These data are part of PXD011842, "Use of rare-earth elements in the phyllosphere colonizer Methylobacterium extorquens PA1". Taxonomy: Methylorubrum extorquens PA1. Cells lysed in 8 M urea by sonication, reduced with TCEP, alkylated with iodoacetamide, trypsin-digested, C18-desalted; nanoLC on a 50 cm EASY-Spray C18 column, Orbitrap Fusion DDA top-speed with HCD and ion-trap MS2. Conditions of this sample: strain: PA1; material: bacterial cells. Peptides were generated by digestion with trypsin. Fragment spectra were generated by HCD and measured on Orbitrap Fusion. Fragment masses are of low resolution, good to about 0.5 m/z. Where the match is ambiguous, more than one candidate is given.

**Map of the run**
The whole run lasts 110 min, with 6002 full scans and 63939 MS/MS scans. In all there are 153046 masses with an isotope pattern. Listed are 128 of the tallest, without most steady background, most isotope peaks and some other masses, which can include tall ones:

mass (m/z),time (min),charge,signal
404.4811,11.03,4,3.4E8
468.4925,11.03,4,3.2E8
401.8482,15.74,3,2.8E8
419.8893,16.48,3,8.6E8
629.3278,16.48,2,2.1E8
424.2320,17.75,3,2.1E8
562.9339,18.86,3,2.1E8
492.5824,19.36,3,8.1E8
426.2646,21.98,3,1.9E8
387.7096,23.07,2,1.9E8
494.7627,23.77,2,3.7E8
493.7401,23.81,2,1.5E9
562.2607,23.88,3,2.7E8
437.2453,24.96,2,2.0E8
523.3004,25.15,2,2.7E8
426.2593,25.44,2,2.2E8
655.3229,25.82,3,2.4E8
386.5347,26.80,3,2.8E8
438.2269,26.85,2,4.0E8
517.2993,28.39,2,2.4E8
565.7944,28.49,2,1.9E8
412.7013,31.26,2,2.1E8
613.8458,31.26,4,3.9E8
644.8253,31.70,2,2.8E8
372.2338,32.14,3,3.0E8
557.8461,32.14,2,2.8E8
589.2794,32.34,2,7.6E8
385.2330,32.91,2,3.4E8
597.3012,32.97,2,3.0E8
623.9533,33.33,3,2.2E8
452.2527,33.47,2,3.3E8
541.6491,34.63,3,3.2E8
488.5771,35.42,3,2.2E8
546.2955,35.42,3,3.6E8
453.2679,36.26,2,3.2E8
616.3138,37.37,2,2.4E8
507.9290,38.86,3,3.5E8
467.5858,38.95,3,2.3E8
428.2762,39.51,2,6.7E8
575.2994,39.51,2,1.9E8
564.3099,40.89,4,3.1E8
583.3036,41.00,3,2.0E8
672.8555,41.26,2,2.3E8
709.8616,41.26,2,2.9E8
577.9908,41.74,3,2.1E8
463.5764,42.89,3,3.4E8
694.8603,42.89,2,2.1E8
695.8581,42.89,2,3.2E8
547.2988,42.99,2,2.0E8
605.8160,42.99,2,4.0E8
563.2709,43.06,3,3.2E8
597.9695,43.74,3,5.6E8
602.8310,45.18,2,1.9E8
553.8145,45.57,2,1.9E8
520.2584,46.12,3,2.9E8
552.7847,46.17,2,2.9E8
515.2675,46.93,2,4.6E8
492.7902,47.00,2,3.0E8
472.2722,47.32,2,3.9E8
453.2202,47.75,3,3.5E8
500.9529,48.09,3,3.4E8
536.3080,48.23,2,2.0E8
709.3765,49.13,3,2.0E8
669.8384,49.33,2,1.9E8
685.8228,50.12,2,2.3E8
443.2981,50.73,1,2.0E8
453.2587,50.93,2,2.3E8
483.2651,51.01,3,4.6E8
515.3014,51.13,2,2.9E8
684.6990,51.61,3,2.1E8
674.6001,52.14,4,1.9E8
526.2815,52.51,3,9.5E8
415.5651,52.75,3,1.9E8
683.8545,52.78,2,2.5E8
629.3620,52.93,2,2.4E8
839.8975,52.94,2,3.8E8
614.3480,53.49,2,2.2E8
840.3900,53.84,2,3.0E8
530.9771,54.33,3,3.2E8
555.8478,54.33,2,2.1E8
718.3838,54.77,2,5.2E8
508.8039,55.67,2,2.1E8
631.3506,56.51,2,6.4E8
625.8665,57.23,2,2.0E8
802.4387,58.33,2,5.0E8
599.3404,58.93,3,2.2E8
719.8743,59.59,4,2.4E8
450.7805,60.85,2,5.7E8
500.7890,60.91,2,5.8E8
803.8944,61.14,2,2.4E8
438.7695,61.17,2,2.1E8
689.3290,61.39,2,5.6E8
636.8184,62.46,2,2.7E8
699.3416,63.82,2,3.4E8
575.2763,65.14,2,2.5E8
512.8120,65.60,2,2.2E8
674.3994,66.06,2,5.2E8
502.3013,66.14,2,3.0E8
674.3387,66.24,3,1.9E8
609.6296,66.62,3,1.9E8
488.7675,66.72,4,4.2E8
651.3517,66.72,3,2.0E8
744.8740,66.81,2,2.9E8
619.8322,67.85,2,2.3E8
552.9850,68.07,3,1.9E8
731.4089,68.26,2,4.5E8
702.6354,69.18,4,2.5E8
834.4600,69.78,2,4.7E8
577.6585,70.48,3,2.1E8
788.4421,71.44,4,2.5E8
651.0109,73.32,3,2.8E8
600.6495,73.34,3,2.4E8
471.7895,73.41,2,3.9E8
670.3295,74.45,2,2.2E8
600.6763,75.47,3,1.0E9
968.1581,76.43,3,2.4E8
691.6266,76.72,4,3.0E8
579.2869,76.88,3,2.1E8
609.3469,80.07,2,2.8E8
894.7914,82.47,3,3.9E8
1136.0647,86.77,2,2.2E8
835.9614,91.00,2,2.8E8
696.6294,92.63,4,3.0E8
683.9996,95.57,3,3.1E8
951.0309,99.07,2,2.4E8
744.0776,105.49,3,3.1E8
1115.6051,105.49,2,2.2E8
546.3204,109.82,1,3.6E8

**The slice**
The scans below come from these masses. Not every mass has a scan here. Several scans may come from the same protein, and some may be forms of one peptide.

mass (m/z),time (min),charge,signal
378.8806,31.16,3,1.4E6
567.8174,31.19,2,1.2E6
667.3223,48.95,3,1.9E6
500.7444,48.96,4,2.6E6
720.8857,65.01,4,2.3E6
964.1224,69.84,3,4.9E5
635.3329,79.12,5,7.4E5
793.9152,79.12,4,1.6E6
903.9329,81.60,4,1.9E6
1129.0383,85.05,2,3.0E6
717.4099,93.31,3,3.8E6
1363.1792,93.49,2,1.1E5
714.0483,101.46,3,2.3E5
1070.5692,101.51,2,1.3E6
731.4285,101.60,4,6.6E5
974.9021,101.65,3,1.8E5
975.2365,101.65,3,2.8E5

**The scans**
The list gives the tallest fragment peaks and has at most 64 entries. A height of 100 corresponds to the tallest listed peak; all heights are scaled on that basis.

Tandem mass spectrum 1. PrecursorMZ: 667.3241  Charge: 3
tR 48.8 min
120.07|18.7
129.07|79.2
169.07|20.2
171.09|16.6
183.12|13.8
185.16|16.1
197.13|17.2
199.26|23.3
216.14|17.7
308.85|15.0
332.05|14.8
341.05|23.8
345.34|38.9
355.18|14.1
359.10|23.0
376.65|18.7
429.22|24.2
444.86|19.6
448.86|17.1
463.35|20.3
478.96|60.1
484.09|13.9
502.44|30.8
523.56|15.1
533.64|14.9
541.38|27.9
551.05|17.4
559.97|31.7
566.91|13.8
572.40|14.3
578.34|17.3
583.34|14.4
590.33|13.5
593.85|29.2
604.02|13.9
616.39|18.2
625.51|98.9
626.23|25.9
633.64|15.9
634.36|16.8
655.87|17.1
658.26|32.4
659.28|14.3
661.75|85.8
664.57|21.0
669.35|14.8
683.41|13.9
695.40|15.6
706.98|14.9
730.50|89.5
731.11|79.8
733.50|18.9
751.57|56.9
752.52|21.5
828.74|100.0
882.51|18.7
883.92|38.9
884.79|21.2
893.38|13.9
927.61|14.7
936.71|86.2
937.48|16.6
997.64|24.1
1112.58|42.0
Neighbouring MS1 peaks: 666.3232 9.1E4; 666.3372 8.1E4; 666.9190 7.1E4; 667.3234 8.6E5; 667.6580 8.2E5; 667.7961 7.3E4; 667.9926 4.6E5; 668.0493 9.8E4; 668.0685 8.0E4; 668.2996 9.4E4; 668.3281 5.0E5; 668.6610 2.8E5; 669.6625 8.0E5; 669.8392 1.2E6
Best match: KSEPVPLHDDMSAAEAFR
Confidence in the match: secure
What each peak is: y(6) 664.57, y(8) 882.51, y(9) 997.64, y(10) 1112.58, y(13)++ 730.50, y(15)++ 828.74, y(16)++ 893.38, y(17)++ 936.71, b(2) 216.14, b(3) 345.34, b(5) 541.38, b(8)++ 444.86, b(9)++ 502.44, b(10)++ 559.97, b(2)-NH3 199.26, b(10)-H2O++ 551.05, b(11)-H2O++ or y(11)-H2O++ 616.39, y(11)++ or b(11)++ 625.51, y(7)-H2O or b(7)-H2O 733.50, b(7) or y(7) 751.57, prec-H2O+++ 661.75, immonium F 120.07

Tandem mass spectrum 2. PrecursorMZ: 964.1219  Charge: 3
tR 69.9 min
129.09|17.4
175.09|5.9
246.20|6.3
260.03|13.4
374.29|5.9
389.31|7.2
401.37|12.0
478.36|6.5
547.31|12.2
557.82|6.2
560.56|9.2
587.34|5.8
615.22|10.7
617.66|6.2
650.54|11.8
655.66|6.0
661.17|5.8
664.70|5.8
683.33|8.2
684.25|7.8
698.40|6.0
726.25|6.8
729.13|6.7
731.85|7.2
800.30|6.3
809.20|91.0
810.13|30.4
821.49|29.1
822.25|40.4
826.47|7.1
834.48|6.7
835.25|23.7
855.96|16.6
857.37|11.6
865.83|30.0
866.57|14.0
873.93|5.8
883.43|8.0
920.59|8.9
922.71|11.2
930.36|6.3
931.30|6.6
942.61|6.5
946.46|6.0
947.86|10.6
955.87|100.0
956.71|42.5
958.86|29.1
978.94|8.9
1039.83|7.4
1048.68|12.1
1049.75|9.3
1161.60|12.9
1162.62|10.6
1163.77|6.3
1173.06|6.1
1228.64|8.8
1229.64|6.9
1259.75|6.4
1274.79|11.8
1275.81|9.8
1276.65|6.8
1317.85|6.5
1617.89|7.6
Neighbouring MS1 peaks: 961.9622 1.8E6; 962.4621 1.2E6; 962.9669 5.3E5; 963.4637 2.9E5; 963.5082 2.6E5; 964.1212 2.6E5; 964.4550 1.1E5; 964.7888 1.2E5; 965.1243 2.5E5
Best match: MKTADC(+57.02)DILILPGYAGSEEEHWQAR
Confidence in the match: secure
What each peak is: y(1) 175.09, y(2) 246.20, y(3) 374.29, y(4) 560.56, y(6) 826.47, y(7) 955.87, y(7)++ 478.36, y(10) 1228.64, y(11)++ 650.54, y(12)++ 731.85, y(14)++ 809.20, y(15)++ 865.83, y(17)++ 978.94, y(24)+++ 920.59, b(2) 260.03, b(5) 547.31, b(7) 822.25, b(9) 1048.68, b(10) 1161.60, b(11) 1274.79, y(16)+++ or y(10)++ 615.22, y(7) isotope 956.71, b(9) isotope 1049.75, b(10) isotope 1162.62, y(10) isotope 1229.64, b(11) isotope 1275.81

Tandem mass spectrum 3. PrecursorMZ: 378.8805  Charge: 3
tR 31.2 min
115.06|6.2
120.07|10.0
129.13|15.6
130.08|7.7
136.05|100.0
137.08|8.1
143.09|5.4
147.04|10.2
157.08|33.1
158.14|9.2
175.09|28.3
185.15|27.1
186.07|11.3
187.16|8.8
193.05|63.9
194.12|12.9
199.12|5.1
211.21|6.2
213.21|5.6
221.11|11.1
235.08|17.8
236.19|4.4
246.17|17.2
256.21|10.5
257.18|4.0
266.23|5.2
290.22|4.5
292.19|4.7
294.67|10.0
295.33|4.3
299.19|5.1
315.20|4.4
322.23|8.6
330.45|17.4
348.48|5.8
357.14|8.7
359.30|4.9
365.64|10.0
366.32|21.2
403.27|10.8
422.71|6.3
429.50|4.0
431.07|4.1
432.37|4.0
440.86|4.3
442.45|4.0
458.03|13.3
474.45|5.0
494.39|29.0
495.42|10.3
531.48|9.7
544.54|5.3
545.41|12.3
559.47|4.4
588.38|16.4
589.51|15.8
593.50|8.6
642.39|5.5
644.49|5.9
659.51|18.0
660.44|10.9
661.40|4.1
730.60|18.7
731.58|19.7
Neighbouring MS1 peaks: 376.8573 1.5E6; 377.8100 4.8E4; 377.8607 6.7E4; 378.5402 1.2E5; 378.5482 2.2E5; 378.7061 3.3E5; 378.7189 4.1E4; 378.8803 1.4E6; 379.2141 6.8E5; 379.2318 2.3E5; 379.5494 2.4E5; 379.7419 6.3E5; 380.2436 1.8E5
Best match: GYALAAGKIDR
Confidence in the match: secure
What each peak is: y(1) 175.09, y(2) 290.22, y(3) 403.27, y(4) 531.48, y(5) 588.38, y(5)++ 294.67, y(6) 659.51, y(6)++ 330.45, y(7) 730.60, y(7)++ 365.64, y(9)++ 458.03, b(2) 221.11, b(3) 292.19, y(1)-H2O 157.08, y(6)-NH3 642.39, a(2) 193.05, immonium Y 136.05

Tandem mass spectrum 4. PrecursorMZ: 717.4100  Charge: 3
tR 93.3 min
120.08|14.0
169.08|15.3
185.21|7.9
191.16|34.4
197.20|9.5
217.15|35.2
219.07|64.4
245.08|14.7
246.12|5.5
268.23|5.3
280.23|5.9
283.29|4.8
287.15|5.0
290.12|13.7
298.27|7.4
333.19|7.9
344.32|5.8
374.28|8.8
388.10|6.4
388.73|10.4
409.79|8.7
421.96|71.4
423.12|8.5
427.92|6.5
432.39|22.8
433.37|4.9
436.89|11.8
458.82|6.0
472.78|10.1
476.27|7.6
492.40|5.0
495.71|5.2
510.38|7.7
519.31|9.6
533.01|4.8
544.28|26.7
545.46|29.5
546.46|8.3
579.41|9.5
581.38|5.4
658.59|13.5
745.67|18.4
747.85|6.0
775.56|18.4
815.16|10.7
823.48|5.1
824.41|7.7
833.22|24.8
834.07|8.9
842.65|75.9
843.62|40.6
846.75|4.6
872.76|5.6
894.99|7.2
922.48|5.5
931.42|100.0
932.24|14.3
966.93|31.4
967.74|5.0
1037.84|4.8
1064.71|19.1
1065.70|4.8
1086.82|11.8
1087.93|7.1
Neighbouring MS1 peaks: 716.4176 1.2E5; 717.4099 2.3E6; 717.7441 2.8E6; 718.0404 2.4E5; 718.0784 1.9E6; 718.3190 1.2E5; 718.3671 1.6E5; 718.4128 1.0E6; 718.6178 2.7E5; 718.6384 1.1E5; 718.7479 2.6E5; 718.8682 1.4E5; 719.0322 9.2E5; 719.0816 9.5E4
Best match: AFAPVPRDPLPFPSLLVASR
Confidence in the match: secure
What each peak is: y(3) 333.19, y(4) 432.39, y(5) 545.46, y(6) 658.59, y(7) 745.67, y(8) 842.65, y(8)++ 421.96, y(10) 1086.82, y(10)++ 544.28, y(15)++ 833.22, y(17)++ 931.42, y(18)++ 966.93, b(2) 219.07, b(8)++ 427.92, b(10) 1064.71, b(10)++ 533.01, b(11)++ 581.38, y(14)-H2O++ 775.56, a(2) 191.16, immonium F 120.08, y(4) isotope 433.37, y(5) isotope 546.46, y(8) isotope 843.62, b(10) isotope 1065.70, y(10) isotope 1087.93

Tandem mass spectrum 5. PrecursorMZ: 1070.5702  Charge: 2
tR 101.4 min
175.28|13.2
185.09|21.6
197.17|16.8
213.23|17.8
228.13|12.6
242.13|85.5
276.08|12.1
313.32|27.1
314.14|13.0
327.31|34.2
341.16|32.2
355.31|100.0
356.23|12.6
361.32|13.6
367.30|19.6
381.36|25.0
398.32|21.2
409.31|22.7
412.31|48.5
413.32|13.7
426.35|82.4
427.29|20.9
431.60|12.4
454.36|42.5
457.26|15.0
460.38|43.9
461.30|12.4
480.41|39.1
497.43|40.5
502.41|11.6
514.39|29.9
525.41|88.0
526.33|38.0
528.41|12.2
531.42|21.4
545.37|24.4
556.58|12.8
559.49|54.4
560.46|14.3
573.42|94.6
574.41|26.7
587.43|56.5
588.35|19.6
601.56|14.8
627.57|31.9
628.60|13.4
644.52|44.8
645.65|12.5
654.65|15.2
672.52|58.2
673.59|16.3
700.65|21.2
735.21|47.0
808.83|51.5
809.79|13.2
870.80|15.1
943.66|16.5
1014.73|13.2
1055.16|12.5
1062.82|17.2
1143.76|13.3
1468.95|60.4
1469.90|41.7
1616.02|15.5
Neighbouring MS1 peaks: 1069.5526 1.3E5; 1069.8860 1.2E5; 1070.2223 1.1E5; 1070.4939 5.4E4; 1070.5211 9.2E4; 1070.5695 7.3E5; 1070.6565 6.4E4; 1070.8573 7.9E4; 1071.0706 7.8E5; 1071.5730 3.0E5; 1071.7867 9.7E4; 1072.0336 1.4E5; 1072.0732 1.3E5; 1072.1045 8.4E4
Best match: GALLVAFPDIEAGADLPESVR
Confidence in the match: secure
What each peak is: y(1) 175.28, y(3) 361.32, y(5) 587.43, y(6) 700.65, y(9) 943.66, y(10) 1014.73, y(11) 1143.76, y(14) 1468.95, y(14)++ 735.21, y(15)++ 808.83, b(3) 242.13, b(4) 355.31, b(5) 454.36, b(6) 525.41, b(7) 672.52, a(4) 327.31, a(5) 426.35, a(6) 497.43, a(7) 644.52, b(4) isotope 356.23, b(6) isotope 526.33, y(5) isotope 588.35, b(7) isotope 673.59, y(14) isotope 1469.90

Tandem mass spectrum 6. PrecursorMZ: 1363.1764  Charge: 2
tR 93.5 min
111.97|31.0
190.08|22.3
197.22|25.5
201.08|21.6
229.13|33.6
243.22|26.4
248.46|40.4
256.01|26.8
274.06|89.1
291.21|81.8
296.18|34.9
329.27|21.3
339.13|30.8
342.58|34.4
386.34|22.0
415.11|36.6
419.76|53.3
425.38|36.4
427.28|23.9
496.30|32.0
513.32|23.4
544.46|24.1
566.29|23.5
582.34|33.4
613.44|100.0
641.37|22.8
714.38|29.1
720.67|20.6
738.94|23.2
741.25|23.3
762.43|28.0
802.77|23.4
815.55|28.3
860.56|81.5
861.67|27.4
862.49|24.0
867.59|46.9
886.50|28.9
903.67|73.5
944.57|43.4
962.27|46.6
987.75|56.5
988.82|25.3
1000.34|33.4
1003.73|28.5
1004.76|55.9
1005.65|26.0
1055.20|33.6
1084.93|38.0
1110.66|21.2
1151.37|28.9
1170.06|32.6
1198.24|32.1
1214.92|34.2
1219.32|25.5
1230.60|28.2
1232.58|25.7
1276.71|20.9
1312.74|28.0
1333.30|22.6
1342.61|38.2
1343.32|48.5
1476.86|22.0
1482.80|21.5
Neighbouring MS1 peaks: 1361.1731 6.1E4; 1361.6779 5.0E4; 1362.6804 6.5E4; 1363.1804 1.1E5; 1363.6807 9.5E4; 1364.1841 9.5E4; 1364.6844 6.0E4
Best match: none found

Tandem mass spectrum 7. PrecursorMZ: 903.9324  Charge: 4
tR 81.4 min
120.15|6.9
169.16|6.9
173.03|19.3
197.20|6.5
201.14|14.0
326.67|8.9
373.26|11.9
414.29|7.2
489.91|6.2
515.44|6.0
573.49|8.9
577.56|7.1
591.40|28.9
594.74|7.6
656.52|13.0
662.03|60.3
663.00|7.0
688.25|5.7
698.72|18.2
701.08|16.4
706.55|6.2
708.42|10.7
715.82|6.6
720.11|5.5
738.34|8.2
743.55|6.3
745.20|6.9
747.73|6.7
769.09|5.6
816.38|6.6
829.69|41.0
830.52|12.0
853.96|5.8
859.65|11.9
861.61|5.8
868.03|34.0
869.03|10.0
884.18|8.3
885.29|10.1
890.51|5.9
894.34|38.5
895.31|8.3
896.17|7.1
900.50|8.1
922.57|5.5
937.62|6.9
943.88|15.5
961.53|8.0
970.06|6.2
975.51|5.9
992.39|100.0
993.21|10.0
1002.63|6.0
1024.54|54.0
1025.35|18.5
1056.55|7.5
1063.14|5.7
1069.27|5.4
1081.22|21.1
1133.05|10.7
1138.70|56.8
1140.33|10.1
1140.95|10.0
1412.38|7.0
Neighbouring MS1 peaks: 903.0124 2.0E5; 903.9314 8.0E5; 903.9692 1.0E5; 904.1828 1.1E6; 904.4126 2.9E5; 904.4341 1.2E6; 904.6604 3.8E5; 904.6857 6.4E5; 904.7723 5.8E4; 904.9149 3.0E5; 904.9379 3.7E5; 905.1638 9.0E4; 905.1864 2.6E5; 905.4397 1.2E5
Best match: AEGDGLFDRPEWEQPVEGAEPDRAALADTPFAR
Confidence in the match: secure
What each peak is: y(3)++ 197.20, y(5) 591.40, y(6) 706.55, y(8) 890.51, y(13)++ 701.08, y(16)++ 829.69, y(17)++ 894.34, y(18)++ 943.88, y(19)++ 992.39, y(19)+++ 662.03, y(21)+++ 747.73, y(26)+++ 975.51, y(27)+++ 1024.54, y(29)+++ 1081.22, y(31)+++ 1138.70, b(2) 201.14, b(4) 373.26, y(5)-H2O 573.49, a(2) 173.03, immonium F 120.15

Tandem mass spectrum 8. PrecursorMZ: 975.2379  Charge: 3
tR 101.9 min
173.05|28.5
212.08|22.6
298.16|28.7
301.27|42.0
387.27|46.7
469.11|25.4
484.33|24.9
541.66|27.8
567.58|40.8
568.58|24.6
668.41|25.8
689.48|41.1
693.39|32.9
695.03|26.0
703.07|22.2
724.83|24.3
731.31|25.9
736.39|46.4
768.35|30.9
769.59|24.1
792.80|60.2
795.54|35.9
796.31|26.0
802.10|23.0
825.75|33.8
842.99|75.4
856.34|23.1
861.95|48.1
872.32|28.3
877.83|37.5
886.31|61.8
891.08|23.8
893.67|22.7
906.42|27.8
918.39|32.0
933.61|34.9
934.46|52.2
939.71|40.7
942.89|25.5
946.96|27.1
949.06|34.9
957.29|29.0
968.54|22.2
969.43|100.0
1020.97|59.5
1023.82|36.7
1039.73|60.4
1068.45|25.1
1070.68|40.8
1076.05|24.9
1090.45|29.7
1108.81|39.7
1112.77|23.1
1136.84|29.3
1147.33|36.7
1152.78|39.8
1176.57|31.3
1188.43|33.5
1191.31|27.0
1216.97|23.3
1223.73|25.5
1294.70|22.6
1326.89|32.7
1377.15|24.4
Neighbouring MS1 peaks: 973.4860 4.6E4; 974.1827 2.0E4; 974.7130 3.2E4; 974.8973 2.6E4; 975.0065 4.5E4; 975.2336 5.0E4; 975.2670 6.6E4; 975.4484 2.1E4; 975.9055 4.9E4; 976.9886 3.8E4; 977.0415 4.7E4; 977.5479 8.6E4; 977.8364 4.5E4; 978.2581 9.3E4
Best match: unknown

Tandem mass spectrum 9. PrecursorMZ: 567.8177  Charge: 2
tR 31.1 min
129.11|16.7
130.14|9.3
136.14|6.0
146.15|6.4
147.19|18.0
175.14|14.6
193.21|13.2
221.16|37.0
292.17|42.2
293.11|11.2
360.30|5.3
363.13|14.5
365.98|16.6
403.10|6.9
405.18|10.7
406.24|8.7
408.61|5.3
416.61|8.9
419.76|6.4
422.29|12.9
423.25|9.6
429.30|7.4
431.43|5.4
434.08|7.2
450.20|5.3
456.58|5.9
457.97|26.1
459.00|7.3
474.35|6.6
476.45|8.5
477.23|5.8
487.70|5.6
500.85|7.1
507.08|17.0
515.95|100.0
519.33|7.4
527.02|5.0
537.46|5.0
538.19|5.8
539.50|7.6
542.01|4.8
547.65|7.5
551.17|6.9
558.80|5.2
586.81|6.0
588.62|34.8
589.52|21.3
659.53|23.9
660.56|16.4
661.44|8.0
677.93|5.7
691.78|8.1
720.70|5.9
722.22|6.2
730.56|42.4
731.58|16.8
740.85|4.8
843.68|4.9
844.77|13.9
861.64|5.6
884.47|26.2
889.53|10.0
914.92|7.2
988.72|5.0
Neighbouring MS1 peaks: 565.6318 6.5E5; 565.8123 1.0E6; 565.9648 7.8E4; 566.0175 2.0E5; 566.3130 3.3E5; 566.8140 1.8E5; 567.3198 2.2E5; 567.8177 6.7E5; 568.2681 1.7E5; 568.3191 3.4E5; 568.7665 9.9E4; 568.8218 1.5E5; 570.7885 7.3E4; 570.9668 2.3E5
Same neutral mass as scan 3, in a different charge state and at about the same time. Shared peaks include scan 3's b(3), y(1), y(3), y(5), y(6), y(7), y(7)++ and y(9)++.
Best match: GYALAAGKIDR
Confidence in the match: secure
What each peak is: y(1) 175.14, y(3) 403.10, y(5) 588.62, y(6) 659.53, y(7) 730.56, y(7)++ 365.98, y(8) 843.68, y(8)++ 422.29, y(9)++ 457.97, y(10)++ 539.50, b(2) 221.16, b(3) 292.17, b(4) 405.18, b(5) 476.45, a(2) 193.21, a(6) 519.33, immonium Y 136.14, y(7) isotope 731.58

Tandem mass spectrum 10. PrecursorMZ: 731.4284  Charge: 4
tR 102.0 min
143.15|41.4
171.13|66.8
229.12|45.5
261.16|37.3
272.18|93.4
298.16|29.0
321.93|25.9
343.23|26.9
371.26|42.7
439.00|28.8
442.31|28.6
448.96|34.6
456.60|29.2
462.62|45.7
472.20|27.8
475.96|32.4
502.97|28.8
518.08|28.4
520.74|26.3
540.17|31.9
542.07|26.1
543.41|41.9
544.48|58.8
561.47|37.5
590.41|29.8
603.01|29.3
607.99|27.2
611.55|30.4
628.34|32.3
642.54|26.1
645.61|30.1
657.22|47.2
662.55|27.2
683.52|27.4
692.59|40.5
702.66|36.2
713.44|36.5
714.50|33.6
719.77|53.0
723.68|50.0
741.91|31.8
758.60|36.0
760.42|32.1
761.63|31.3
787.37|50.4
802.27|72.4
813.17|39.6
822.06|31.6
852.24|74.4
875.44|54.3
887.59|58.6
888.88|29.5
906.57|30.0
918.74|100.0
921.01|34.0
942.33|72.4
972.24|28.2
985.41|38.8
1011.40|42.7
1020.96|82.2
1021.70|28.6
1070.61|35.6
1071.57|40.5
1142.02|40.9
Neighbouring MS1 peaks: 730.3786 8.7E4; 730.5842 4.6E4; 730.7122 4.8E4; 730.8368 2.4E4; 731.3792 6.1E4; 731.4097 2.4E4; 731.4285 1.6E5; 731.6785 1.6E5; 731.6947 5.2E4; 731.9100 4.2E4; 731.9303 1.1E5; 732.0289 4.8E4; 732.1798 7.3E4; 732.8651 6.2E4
Best match: VAEAVAAATRPVILIAHSLGVVAAVEAAPR
Confidence in the match: probable
What each peak is: y(3) 343.23, y(5) 543.41, y(6) 642.54, y(6)++ 321.93, y(7) 713.44, y(27)+++ 875.44, b(2) 171.13, b(4) 371.26, b(8) 683.52, b(21)++ 1020.96, y(11)-H2O 1021.70, a(2) 143.15, y(2) or a(3) 272.18, y(9)++ or a(5) 442.31, y(21)++ or b(22)++ 1070.61

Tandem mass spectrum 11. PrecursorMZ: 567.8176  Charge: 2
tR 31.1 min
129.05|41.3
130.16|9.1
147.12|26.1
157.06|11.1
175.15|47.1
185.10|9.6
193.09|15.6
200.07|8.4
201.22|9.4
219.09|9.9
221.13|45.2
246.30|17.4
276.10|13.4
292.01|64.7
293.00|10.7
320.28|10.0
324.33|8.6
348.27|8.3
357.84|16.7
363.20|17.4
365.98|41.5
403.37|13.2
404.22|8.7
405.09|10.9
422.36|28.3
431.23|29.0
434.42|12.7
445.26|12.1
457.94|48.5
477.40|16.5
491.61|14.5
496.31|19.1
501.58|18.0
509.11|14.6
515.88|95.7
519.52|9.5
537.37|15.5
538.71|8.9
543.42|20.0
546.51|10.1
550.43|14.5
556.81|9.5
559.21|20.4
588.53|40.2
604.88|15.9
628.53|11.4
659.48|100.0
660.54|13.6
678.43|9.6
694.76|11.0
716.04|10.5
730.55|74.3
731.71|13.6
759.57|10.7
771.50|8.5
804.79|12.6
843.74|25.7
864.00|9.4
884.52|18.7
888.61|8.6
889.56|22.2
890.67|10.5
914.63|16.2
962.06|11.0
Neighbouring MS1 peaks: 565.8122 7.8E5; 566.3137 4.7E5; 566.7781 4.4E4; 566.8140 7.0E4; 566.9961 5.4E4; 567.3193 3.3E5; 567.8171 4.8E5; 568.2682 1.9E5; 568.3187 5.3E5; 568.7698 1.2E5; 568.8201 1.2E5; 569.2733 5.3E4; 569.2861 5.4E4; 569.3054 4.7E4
The same precursor as scan 9 and at about the same time. Shared peaks include that scan's y(3), y(5), y(6), y(7), y(7)++, y(8), y(8)++ and y(9)++.
Best match: GYALAAGKIDR
Confidence in the match: secure
What each peak is: y(1) 175.15, y(3) 403.37, y(5) 588.53, y(6) 659.48, y(7) 730.55, y(7)++ 365.98, y(8) 843.74, y(8)++ 422.36, y(9) 914.63, y(9)++ 457.94, b(2) 221.13, b(3) 292.01, a(2) 193.09, prec-H2O++ 559.21, y(6) isotope 660.54, y(7) isotope 731.71

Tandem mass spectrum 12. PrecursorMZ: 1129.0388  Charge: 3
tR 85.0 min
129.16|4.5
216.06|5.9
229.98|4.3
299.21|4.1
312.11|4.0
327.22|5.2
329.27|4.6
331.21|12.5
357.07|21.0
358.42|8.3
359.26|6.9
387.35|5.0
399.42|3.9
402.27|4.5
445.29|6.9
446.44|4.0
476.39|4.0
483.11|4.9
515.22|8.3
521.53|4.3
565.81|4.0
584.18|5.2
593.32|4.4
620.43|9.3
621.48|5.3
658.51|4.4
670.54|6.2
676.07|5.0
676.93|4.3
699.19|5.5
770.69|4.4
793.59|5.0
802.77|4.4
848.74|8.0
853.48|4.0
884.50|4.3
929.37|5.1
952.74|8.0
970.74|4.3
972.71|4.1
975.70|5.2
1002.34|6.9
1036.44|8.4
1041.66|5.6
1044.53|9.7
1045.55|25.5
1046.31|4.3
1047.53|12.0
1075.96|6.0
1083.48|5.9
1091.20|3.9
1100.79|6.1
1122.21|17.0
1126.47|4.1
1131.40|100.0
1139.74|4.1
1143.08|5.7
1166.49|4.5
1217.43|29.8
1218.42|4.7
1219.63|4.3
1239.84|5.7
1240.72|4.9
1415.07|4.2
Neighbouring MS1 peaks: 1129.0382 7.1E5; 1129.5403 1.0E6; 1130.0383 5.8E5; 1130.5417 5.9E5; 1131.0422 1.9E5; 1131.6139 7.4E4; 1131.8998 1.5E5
Best match: unassigned

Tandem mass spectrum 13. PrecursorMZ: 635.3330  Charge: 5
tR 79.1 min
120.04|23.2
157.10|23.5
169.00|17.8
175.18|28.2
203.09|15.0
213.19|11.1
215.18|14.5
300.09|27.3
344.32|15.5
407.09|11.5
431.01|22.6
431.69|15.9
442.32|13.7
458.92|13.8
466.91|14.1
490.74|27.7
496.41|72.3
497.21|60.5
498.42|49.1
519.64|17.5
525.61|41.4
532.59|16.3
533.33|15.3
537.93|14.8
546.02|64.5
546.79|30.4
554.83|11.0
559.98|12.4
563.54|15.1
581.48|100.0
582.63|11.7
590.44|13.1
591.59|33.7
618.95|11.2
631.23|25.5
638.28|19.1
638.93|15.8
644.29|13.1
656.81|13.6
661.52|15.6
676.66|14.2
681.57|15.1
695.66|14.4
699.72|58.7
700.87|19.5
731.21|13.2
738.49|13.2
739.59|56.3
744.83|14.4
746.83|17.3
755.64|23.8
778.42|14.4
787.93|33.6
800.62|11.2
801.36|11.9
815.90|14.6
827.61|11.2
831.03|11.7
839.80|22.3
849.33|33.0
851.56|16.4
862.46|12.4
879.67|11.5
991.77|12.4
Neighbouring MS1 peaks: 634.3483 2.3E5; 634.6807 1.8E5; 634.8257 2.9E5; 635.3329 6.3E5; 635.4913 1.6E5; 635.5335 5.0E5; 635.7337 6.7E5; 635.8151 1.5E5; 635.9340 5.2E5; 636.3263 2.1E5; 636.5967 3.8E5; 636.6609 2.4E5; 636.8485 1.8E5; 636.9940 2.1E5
Best match: SDPREIELKLEC(+57.02)EPSDLAVLQDHPLLR
Confidence in the match: secure
What each peak is: y(1) 175.18, y(8) 991.77, y(8)++ 496.41, y(9)++ 546.02, y(10)++ 581.48, y(14)++ 787.93, y(14)+++ 525.61, b(2) 203.09, b(3) 300.09, b(7) 827.61, b(10)++ 591.59, b(13)++ 800.62, b(14)++ 849.33, y(1)-H2O 157.10

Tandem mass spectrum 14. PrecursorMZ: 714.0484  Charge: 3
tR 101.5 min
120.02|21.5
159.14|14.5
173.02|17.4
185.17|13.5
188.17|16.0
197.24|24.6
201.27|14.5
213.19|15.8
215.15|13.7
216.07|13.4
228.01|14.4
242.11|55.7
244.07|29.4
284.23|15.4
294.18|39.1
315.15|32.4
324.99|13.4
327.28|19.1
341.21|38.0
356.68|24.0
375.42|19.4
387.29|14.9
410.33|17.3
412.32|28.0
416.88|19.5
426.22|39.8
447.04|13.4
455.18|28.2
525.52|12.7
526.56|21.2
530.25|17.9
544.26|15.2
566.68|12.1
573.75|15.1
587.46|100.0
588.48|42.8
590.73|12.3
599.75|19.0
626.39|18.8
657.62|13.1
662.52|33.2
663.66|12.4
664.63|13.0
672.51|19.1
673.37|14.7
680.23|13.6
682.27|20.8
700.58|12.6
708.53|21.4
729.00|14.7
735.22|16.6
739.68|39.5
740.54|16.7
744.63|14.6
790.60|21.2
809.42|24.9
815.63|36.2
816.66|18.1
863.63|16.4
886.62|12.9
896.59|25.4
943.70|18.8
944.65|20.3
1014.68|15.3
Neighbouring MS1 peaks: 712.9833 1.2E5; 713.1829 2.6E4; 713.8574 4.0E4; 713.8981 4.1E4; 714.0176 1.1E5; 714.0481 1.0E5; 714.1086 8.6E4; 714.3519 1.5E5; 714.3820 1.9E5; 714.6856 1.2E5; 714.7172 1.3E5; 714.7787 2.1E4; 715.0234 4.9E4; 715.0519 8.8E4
The same neutral mass as scan 5, at another charge and at about the same time. The peaks in common include scan 5's b(3), b(6), b(7), y(5), y(6), y(9), y(10) and y(14)++.
Best match: GALLVAFPDIEAGADLPESVR
Confidence in the match: probable
What each peak is: y(5) 587.46, y(5)++ 294.18, y(6) 700.58, y(7) 815.63, y(8) 886.62, y(9) 943.70, y(10) 1014.68, y(14)++ 735.22, b(3) 242.11, b(6) 525.52, b(7) 672.51, b(12)++ 599.75, immonium F 120.02, y(5) isotope 588.48, y(7) isotope 816.66

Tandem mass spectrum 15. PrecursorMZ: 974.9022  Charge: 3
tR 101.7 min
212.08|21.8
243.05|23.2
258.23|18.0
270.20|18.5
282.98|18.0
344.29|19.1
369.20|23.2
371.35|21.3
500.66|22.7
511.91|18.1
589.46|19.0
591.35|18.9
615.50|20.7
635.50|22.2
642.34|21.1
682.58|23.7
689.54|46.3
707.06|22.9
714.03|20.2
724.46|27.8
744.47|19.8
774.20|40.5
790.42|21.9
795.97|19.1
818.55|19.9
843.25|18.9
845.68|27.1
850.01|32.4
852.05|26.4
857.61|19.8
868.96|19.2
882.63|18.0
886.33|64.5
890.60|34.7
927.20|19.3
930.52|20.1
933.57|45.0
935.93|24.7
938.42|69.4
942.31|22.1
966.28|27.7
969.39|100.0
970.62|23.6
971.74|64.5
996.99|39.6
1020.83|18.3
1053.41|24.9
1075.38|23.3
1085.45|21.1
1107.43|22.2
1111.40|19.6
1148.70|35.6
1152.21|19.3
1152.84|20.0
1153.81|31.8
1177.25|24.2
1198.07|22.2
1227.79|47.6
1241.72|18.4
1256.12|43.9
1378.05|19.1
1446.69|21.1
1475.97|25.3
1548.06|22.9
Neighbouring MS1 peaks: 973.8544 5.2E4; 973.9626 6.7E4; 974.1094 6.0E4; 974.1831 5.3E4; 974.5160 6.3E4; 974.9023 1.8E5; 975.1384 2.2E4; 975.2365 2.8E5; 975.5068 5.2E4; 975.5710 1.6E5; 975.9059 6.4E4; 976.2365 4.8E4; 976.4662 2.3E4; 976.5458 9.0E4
The same neutral mass as scan 10, in a different charge state and at about the same time. The peaks in common include that scan's b(4), b(21)++ and y(6).
Best match: VAEAVAAATRPVILIAHSLGVVAAVEAAPR
Confidence in the match: probable
What each peak is: y(6) 642.34, y(12) 1152.84, y(15)++ 724.46, y(25)+++ 818.55, b(4) 371.35, b(15) 1475.97, b(16)++ 774.20, b(18)++ 886.33, b(18)+++ 591.35, b(21)++ 1020.83, b(19)-H2O++ 933.57, y(21)+++ or b(22)+++ 714.03

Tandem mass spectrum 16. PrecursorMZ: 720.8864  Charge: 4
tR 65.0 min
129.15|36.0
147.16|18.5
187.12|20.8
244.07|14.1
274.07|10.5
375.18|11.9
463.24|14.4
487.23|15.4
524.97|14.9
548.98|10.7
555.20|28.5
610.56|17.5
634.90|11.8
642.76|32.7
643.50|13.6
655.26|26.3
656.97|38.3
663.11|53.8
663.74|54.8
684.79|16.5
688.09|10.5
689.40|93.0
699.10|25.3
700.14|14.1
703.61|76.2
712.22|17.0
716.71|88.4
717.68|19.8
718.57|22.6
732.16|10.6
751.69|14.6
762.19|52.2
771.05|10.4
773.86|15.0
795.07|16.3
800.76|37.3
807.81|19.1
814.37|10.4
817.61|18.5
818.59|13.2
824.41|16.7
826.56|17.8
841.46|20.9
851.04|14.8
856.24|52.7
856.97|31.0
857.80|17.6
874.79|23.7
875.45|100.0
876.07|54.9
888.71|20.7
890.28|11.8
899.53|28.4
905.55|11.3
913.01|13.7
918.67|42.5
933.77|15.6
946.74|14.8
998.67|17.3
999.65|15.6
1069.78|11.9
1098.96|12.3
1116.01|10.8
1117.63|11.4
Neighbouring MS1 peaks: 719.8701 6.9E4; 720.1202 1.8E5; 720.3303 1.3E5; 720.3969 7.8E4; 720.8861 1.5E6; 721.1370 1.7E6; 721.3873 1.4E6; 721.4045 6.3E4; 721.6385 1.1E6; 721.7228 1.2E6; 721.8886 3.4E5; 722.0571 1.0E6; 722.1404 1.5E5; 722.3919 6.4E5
Best match: unidentified

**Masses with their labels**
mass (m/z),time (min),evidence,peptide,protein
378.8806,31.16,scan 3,GYALAAGKIDR,CYTH and CHAD domain-containing protein (A0AAX3WC75)
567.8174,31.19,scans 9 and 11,GYALAAGKIDR,CYTH and CHAD domain-containing protein (A0AAX3WC75)
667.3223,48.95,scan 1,KSEPVPLHDDMSAAEAFR,CYTH and CHAD domain-containing protein (A0AAX3WC75)
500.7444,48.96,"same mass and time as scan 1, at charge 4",KSEPVPLHDDMSAAEAFR,CYTH and CHAD domain-containing protein (A0AAX3WC75)
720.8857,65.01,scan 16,unassigned,-
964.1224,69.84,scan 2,MKTADC(+57.02)DILILPGYAGSEEEHWQAR,Serine hydrolase family protein (A0A2N9AU16)
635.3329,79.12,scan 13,SDPREIELKLEC(+57.02)EPSDLAVLQDHPLLR,CYTH and CHAD domain-containing protein (A0AAX3WC75)
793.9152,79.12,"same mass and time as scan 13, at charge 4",SDPREIELKLEC(+57.02)EPSDLAVLQDHPLLR,CYTH and CHAD domain-containing protein (A0AAX3WC75)
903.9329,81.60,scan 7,AEGDGLFDRPEWEQPVEGAEPDRAALADTPFAR,CYTH and CHAD domain-containing protein (A0AAX3WC75)
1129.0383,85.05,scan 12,unassigned,-
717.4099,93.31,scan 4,AFAPVPRDPLPFPSLLVASR,Serine hydrolase family protein (A0A2N9AU16)
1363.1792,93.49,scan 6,unassigned,-
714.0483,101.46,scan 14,GALLVAFPDIEAGADLPESVR,Serine hydrolase family protein (A0A2N9AU16)
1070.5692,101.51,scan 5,GALLVAFPDIEAGADLPESVR,Serine hydrolase family protein (A0A2N9AU16)
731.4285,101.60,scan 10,VAEAVAAATRPVILIAHSLGVVAAVEAAPR,Serine hydrolase family protein (A0A2N9AU16)
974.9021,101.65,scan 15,VAEAVAAATRPVILIAHSLGVVAAVEAAPR,Serine hydrolase family protein (A0A2N9AU16)
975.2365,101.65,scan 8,unassigned,-

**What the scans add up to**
- Scans 1, 3, 7, 9, 11 and 13: 4 peptides of CYTH and CHAD domain-containing protein (KEC54_17085, A0AAX3WC75, Methylorubrum extorquens). These scans cover residues 2-28, 72-104, 194-204 and 207-224 of its 512 residues.
- Scans 2, 4, 5, 10, 14 and 15: 4 peptides of Serine hydrolase family protein (KEC54_10140, A0A2N9AU16, Methylorubrum extorquens). These scans cover residues 1-25, 53-82 and 90-130 of its 183 residues.